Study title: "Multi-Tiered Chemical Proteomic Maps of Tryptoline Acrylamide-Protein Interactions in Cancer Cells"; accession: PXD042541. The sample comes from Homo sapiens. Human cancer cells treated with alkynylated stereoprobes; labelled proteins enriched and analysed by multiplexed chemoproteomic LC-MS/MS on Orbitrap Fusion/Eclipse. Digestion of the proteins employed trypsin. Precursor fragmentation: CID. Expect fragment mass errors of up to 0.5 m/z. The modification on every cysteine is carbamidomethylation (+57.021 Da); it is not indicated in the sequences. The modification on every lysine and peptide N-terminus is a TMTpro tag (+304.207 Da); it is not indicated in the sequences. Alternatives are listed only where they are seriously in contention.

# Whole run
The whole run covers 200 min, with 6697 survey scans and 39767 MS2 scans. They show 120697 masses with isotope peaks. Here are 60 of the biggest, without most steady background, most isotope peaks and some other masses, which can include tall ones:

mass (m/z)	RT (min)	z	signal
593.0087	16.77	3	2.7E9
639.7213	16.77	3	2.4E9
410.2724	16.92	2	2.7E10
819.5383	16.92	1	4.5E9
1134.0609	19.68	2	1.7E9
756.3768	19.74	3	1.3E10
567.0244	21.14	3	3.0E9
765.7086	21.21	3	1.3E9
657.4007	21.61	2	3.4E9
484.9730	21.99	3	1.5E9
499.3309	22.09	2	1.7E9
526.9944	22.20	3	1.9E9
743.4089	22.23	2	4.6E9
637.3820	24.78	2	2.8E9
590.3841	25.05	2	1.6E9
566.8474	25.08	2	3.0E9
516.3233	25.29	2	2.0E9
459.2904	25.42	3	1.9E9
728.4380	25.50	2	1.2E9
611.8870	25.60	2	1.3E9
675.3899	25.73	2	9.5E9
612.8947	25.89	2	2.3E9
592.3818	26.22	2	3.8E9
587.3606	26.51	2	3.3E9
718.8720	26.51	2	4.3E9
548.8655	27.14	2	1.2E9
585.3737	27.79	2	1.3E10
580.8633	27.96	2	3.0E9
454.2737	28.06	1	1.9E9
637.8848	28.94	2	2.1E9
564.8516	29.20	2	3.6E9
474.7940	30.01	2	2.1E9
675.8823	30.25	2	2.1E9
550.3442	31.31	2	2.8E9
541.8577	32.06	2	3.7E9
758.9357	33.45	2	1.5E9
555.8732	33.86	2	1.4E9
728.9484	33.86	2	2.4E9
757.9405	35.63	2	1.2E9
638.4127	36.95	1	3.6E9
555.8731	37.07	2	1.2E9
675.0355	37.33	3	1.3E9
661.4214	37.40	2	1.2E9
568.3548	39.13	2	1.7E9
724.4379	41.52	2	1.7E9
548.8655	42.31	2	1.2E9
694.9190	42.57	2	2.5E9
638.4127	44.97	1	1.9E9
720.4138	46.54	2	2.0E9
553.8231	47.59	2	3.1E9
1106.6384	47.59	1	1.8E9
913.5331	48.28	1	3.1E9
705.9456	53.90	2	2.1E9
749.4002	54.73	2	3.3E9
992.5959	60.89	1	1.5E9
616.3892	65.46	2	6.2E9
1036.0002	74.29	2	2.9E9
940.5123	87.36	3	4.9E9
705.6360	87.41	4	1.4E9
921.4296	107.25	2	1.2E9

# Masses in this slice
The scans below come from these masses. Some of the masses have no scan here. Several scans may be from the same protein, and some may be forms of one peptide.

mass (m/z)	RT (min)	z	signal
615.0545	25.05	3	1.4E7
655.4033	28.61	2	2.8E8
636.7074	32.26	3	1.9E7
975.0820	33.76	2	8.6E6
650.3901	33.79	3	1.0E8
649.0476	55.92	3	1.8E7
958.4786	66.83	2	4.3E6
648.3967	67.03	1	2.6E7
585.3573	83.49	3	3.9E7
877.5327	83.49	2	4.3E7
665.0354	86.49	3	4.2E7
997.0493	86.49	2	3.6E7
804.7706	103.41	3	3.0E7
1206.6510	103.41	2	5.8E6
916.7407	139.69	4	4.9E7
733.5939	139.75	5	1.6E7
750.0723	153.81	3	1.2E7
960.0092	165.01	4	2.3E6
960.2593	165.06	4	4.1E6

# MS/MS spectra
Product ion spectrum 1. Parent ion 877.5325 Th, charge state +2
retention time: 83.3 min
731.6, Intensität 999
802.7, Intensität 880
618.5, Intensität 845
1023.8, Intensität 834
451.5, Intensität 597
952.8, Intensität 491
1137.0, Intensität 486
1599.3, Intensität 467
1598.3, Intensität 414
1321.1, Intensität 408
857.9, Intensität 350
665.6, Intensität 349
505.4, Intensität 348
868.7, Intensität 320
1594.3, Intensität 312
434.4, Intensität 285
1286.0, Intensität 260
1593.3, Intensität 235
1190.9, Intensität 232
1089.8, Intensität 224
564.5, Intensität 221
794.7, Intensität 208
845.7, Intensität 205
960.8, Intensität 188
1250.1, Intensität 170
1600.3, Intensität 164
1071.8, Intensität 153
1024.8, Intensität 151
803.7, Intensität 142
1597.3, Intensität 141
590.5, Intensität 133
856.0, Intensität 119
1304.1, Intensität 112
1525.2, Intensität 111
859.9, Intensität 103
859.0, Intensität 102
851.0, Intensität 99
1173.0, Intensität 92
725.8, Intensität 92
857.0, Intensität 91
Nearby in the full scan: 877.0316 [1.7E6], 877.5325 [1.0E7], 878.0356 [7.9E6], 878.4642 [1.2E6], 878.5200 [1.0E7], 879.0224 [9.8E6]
Proposed peptide: EALIAASETLK, firm, 99%
Protein: Structural maintenance of chromosomes protein 4 (SMC4, Q9NTJ3)
Interpreted peaks: b1 at 434.4, y1 at 451.5, b2 at 505.4, y2 at 564.5, a3 at 590.5, b3 at 618.5, y3 at 665.6, b4 at 731.6, y4 at 794.7, b5 at 802.7, b5 M+1 at 803.7, a6 at 845.7, prec-H2O 2+ at 868.7, y6 at 952.8, b7 at 960.8, y7 at 1023.8, y7 M+1 at 1024.8, b8-H2O at 1071.8, b8 at 1089.8, y8 at 1137.0, b9 at 1190.9, y9 at 1250.1, b10-H2O at 1286.0, b10 or y10-NH3 at 1304.1, y10 at 1321.1

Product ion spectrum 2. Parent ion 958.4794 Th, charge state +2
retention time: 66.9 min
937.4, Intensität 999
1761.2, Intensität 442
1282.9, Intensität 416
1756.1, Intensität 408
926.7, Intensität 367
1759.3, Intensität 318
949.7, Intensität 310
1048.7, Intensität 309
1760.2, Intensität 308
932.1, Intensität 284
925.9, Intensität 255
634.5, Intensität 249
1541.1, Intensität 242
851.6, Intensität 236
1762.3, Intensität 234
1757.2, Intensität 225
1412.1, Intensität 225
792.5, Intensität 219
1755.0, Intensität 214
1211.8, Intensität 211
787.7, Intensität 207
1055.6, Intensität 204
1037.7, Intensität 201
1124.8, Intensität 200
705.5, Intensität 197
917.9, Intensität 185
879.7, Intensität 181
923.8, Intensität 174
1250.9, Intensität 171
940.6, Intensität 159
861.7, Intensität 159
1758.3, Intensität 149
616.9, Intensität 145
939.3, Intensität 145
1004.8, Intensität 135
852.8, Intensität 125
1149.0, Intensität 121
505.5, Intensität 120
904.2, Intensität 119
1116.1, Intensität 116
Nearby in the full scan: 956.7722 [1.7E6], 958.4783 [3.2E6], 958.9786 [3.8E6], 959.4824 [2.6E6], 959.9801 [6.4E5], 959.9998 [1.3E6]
Proposed peptide: AEEASSWGQFGLSSR, firm, 99%
Protein: Treslin (TICRR, Q7Z2Z1)
Interpreted peaks: b2 at 505.5, b3 at 634.5, b4 at 705.5, b5 at 792.5, y8 at 851.6, y8 M+1 at 852.8, b6-H2O at 861.7, b6 at 879.7, prec-H2O 2+ at 949.7, y9 at 1037.7, y10 at 1124.8, y11 at 1211.8, b9 at 1250.9, y12 at 1282.9, y13 at 1412.1, y14 at 1541.1

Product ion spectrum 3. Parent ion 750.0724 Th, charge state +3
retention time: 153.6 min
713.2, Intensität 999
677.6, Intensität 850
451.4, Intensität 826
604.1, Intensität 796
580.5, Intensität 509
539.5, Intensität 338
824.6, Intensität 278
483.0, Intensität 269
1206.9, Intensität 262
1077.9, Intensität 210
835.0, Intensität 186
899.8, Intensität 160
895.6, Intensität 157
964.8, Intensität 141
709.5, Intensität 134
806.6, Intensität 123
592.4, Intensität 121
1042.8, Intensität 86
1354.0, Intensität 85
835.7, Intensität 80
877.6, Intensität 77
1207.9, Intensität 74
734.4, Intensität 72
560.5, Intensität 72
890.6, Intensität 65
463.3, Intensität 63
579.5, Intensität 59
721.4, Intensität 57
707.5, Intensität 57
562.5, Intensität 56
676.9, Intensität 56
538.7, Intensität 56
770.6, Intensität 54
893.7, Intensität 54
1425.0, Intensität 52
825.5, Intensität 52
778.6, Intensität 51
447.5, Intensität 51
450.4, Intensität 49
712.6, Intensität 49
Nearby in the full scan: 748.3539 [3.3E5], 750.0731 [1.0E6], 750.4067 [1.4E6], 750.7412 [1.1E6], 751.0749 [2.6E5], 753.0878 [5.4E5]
Proposed peptide: LAAFADALEFADEEK, firm, 99%
Protein: Polynucleotide 5'-hydroxyl-kinase NOL9 (NOL9, Q5SY16)
Interpreted peaks: b6 2+ at 447.5, y1 at 451.4, b7 2+ at 483.0, b8 2+ at 539.5, b3 at 560.5, y2-H2O at 562.5, y2 at 580.5, b9 2+ at 604.1, b10 2+ at 677.6, b4 at 707.5, y3 at 709.5, b11 2+ at 713.2, b12 2+ at 770.6, b5 at 778.6, y4-H2O at 806.6, y4 at 824.6, y4 M+1 at 825.5, b13 2+ at 835.0, y5-H2O at 877.6, b14-H2O 2+ at 890.6, b6 at 893.7, y5 at 895.6, b14 2+ at 899.8, b7 at 964.8, y6 at 1042.8, b8 at 1077.9, b9 at 1206.9, b9 M+1 at 1207.9, b10 at 1354.0, b11 at 1425.0

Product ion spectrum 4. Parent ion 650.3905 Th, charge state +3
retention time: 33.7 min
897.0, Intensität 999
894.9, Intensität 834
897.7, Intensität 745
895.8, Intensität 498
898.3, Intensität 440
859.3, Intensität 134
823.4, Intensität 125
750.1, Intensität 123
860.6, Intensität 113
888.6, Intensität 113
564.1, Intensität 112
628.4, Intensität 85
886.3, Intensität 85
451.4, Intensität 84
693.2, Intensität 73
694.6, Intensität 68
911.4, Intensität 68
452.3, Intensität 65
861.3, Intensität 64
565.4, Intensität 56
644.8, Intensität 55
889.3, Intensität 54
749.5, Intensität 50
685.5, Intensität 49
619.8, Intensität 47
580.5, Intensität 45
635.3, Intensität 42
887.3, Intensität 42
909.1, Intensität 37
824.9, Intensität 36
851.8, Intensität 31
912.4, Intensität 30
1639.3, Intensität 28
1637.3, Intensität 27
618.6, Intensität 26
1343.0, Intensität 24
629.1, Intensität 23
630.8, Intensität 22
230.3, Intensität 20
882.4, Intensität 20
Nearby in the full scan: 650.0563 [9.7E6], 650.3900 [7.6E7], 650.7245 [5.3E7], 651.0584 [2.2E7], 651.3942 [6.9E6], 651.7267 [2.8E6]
Proposed peptide: FIEENKEK, good, 90%
Protein: Structural maintenance of chromosomes protein 4 (SMC4, Q9NTJ3)
Interpreted peaks: y1 at 451.4, b1 at 452.3, y4 2+ at 564.1, b2 at 565.4, y2 at 580.5, y5 2+ at 628.4, b6 2+ at 685.5, y6 2+ at 693.2, b3 at 694.6, y7 2+ at 749.5, b7 2+ at 750.1, b4 at 823.4

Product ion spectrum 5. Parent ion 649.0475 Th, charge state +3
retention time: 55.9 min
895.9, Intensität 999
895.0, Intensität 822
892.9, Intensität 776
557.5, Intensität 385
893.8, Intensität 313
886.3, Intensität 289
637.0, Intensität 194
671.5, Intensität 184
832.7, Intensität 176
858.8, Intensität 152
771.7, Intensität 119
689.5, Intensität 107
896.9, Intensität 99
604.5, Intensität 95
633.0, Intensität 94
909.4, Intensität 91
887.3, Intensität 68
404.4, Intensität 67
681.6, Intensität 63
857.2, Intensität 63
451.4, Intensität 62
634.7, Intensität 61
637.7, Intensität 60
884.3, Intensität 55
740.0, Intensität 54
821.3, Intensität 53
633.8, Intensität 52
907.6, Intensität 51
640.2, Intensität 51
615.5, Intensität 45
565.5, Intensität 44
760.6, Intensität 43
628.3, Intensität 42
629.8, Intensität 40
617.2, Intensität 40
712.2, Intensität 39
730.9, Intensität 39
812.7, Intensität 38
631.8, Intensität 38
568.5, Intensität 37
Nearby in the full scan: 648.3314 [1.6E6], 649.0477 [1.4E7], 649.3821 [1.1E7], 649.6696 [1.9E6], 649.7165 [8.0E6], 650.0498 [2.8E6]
Proposed peptide: VAELDKITYER, firm, 99%
Protein: Structural maintenance of chromosomes protein 4 (SMC4, Q9NTJ3)
Interpreted peaks: b1 at 404.4, y6 2+ at 557.5, y4 at 568.5, b3 at 604.5, b6 2+ at 633.0, y8 2+ at 671.5, y5 at 681.6, b7 2+ or a4 at 689.5, y10 2+ at 771.7, b5 at 832.7, b10 2+ at 886.3

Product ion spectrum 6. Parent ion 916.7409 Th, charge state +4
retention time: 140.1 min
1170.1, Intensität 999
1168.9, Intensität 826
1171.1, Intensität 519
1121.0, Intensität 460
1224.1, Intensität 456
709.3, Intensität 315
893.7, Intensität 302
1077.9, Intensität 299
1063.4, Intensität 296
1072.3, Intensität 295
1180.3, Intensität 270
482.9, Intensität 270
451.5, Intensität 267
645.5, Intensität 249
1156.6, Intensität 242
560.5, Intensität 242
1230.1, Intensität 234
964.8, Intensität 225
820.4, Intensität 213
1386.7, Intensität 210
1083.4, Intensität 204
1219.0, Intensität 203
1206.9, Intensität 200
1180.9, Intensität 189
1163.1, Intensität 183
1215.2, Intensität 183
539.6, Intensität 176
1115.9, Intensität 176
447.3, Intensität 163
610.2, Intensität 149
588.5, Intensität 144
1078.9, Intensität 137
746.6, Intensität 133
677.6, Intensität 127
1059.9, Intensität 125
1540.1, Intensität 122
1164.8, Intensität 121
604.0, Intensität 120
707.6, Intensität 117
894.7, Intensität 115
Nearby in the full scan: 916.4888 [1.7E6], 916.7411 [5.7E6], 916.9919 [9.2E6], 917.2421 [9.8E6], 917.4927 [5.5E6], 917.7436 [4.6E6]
Against scan 3, the neutral mass is about 1415.74 Da heavier. The peaks in common include that scan's b4, b7, b7 2+, b8 2+, b9, b9 2+, b10 2+ and y1.
Proposed peptide: LAAFADALEFADEEKESPVEFTGHK, firm, 99%
Protein: Polynucleotide 5'-hydroxyl-kinase NOL9 (NOL9, Q5SY16)
Interpreted peaks: y5 2+ or b6 2+ at 447.3, y1 at 451.5, b7 2+ at 482.9, b8 2+ at 539.6, b3 at 560.5, y2 at 588.5, b9 2+ at 604.0, y8 2+ at 610.2, y3 at 645.5, b10 2+ at 677.6, b4 at 707.6, y13 3+ at 709.3, y4 at 746.6, y16 3+ at 820.4, y5 or b6 at 893.7, b7 at 964.8, y13 2+ at 1063.4, b24 3+ at 1072.3, y24 3+ at 1083.4, b15 2+ at 1115.9, y14 2+ at 1121.0, y15 2+ at 1156.6, b16 2+ at 1180.3, b9 at 1206.9, y8 at 1219.0, b17 2+ at 1224.1, y16 2+ at 1230.1, y19 2+ or b20 2+ at 1386.7

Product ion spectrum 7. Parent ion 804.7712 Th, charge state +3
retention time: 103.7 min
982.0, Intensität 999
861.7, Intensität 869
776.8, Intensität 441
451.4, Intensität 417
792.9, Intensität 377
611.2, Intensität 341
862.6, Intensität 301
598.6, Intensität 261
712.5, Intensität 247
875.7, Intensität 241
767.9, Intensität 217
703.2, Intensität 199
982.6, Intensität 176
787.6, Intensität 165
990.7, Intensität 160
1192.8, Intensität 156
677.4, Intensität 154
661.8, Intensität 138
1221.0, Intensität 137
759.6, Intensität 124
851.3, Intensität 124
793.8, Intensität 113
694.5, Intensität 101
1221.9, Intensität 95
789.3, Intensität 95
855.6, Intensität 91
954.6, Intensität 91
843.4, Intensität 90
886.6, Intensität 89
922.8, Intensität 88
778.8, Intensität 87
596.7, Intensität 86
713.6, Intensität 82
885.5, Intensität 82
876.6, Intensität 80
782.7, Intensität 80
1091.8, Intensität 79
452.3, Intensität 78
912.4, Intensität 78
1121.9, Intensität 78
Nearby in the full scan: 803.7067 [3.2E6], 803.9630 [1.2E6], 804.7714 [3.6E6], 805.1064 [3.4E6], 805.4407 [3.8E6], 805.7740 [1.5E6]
Proposed peptide: GIEGTVPYVTTDYNFK, firm, 99%
Protein: Polynucleotide 5'-hydroxyl-kinase NOL9 (NOL9, Q5SY16)
Interpreted peaks: y1 at 451.4, y1 M+1 at 452.3, y2 at 598.6, b9 2+ at 611.2, b10 2+ at 661.8, b11-H2O 2+ at 703.2, y3 at 712.5, y3 M+1 at 713.6, y10 2+ at 776.8, b13 2+ at 851.3, b6 at 861.7, b6 M+1 at 862.6, y4 at 875.7, b15 2+ at 982.0, y5 at 990.7, y6 at 1091.8, b8 at 1121.9, y7 at 1192.8, b9 at 1221.0, b9 M+1 at 1221.9

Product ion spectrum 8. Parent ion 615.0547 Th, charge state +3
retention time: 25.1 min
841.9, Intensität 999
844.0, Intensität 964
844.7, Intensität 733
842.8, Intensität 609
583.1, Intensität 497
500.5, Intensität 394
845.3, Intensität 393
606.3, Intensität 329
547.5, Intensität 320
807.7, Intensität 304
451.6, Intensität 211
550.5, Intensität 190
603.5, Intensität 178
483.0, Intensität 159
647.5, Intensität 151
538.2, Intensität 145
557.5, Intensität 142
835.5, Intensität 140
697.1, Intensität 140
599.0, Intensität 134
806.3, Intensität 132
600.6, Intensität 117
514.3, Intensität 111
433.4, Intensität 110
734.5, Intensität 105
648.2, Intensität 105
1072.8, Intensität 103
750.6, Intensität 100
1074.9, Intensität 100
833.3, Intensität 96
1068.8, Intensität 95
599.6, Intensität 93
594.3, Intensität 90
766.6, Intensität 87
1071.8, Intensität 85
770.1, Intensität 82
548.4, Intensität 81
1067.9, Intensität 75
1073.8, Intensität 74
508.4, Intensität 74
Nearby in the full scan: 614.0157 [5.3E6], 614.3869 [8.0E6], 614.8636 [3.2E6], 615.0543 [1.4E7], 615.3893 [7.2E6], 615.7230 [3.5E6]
Proposed peptide: AGKVEAEVK, firm, 99%
Protein: Structural maintenance of chromosomes protein 4 (SMC4, Q9NTJ3)
Interpreted peaks: y1 at 451.6, b4 2+ at 483.0, b5 2+ at 547.5, y2 at 550.5, b6 2+ at 583.1, b7 2+ at 647.5, b8 2+ or y7-H2O 2+ at 697.1, y8 2+ at 734.5, y4 at 750.6

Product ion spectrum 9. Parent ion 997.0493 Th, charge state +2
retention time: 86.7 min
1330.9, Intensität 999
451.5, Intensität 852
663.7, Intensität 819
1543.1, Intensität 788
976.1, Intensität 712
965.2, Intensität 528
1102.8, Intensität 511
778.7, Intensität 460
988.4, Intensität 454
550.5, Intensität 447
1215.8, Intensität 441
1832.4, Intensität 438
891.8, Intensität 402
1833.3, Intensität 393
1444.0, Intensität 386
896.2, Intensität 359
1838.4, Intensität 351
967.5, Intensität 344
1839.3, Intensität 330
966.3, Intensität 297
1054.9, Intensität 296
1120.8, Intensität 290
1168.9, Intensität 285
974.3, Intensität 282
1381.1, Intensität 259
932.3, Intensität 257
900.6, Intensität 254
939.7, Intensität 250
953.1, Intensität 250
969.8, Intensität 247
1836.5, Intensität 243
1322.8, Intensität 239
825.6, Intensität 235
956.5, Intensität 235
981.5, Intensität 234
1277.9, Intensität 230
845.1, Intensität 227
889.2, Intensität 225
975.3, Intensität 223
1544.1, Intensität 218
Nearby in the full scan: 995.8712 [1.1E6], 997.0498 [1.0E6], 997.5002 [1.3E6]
Proposed peptide: NNYENYIDIVK, firm, 99%
Protein: Polynucleotide 5'-hydroxyl-kinase NOL9 (NOL9, Q5SY16)
Interpreted peaks: y1 at 451.5, y2 at 550.5, y3 at 663.7, y4 at 778.7, b4 at 825.6, y5 at 891.8, b5 at 939.7, prec-H2O 2+ at 988.4, y6 at 1054.9, b6 at 1102.8, y7 at 1168.9, b7 at 1215.8, b8 at 1330.9, b9 at 1444.0, b10 at 1543.1, b10 M+1 at 1544.1

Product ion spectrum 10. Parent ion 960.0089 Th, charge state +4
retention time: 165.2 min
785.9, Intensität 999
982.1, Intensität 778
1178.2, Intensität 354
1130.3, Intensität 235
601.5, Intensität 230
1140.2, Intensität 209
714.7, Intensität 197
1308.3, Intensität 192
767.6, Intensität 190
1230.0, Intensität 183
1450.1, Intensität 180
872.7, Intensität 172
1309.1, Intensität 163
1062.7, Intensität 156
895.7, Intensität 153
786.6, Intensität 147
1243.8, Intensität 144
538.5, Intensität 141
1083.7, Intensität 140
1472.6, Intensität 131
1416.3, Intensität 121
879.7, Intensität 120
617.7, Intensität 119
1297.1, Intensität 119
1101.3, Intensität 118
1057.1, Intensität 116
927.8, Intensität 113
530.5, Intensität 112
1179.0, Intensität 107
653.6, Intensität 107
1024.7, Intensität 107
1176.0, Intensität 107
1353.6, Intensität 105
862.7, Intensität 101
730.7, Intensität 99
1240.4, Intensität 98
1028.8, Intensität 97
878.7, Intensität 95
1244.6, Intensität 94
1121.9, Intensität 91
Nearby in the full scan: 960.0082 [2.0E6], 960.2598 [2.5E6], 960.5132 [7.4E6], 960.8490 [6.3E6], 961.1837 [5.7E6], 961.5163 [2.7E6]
Proposed peptide: MGSSLVIEISEEEVNKMESQLQNDSK, good, 90%
Protein: Structural maintenance of chromosomes protein 4 (SMC4, Q9NTJ3)
Interpreted peaks: y2 at 538.5, y3 at 653.6, y4 at 767.6, y5-NH3 at 878.7, b6 at 879.7, y5 at 895.7, b8 at 1121.9

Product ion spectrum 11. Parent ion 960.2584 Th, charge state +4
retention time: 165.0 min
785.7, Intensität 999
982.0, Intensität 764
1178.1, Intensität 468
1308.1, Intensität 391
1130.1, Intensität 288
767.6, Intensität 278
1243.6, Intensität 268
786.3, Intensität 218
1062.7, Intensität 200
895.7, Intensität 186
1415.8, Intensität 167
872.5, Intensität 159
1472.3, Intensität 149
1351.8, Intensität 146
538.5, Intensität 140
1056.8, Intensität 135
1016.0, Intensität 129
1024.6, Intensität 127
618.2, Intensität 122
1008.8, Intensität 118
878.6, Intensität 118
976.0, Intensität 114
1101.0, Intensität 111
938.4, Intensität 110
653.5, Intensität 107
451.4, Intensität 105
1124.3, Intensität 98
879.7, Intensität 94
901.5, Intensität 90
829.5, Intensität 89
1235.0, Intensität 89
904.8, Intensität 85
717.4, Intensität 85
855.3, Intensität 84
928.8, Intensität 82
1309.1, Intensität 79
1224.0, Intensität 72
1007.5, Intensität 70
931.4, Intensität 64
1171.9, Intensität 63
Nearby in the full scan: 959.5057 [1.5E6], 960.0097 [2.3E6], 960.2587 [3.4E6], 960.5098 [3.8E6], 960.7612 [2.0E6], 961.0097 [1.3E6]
Against scan 10, the neutral mass is about 1.00 Da heavier. Shared peaks include that scan's y2, y3, y4 and y5.
Proposed peptide: MGSSLVIEISEEEVN(deam)KMESQLQNDSK, good, 85%; or anything else, speculative, 15%
Protein: Structural maintenance of chromosomes protein 4 (SMC4, Q9NTJ3)
Interpreted peaks: y1 at 451.4, y2 at 538.5, b9 2+ at 618.2, y3 at 653.5, y4 at 767.6, b13 2+ at 855.3, y5-NH3 at 878.6, y5 at 895.7, b14 2+ at 904.8, y6 at 1008.8, y13-H2O 2+ at 1056.8, b16 2+ at 1178.1, y8 at 1224.0, b17-H2O 2+ or b9 at 1235.0, b18 2+ at 1308.1, b19 2+ at 1351.8, b20 2+ at 1415.8

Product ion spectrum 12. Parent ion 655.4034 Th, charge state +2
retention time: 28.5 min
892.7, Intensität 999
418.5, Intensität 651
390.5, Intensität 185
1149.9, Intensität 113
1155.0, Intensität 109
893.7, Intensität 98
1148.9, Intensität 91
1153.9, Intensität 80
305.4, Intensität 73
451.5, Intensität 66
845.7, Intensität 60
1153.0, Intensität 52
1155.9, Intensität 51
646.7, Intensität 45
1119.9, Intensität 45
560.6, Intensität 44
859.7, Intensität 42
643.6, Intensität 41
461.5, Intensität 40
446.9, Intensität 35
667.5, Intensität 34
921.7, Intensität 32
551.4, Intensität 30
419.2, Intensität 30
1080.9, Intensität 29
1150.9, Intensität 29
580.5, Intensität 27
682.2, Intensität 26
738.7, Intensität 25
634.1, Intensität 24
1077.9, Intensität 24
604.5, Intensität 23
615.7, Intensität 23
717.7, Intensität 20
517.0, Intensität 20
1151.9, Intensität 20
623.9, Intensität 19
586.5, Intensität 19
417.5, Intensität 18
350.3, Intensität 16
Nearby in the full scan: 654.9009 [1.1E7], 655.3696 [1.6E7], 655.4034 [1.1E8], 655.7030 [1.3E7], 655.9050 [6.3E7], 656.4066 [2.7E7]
Proposed peptide: LPGASEK, firm, 98%
Protein: Polynucleotide 5'-hydroxyl-kinase NOL9 (NOL9, Q5SY16)
Interpreted peaks: a1 at 390.5, b1 at 418.5, y6 2+ at 446.9, y1 at 451.5, y2 at 580.5, b4 at 643.6, prec-H2O 2+ at 646.7, y3 at 667.5, y4 at 738.7, b6 at 859.7, y6 at 892.7, y6 M+1 at 893.7

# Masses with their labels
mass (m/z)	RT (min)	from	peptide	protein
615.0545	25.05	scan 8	AGKVEAEVK	SMC4
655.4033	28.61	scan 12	LPGASEK	NOL9
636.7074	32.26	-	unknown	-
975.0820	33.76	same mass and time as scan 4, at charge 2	FIEENKEK	SMC4
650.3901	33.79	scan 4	FIEENKEK	SMC4
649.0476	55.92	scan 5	VAELDKITYER	SMC4
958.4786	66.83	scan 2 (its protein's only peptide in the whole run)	AEEASSWGQFGLSSR	TICRR (rests on one peptide)
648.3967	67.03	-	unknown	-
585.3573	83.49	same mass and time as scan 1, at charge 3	EALIAASETLK	SMC4
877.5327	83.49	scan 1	EALIAASETLK	SMC4
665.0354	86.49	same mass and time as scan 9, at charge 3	NNYENYIDIVK	NOL9
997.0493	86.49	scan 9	NNYENYIDIVK	NOL9
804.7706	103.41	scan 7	GIEGTVPYVTTDYNFK	NOL9
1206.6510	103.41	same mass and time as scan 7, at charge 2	GIEGTVPYVTTDYNFK	NOL9
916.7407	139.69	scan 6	LAAFADALEFADEEKESPVEFTGHK	NOL9
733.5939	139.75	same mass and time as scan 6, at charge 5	LAAFADALEFADEEKESPVEFTGHK	NOL9
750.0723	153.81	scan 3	LAAFADALEFADEEK	NOL9
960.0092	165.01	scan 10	MGSSLVIEISEEEVNKMESQLQNDSK	SMC4
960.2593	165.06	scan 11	MGSSLVIEISEEEVN(deam)KMESQLQNDSK	SMC4

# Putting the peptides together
- Scans 1, 4, 5, 8, 10 and 11: 5 peptides of Structural maintenance of chromosomes protein 4 (SMC4, Q9NTJ3). These scans cover residues 382-389, 525-535, 763-788, 877-885 and 1107-1117 of its 1288 residues.
- Scans 3, 6, 7, 9 and 12: 5 peptides of Polynucleotide 5'-hydroxyl-kinase NOL9 (NOL9, Q5SY16). These scans cover residues 381-391, 471-495 and 655-677 of its 702 residues.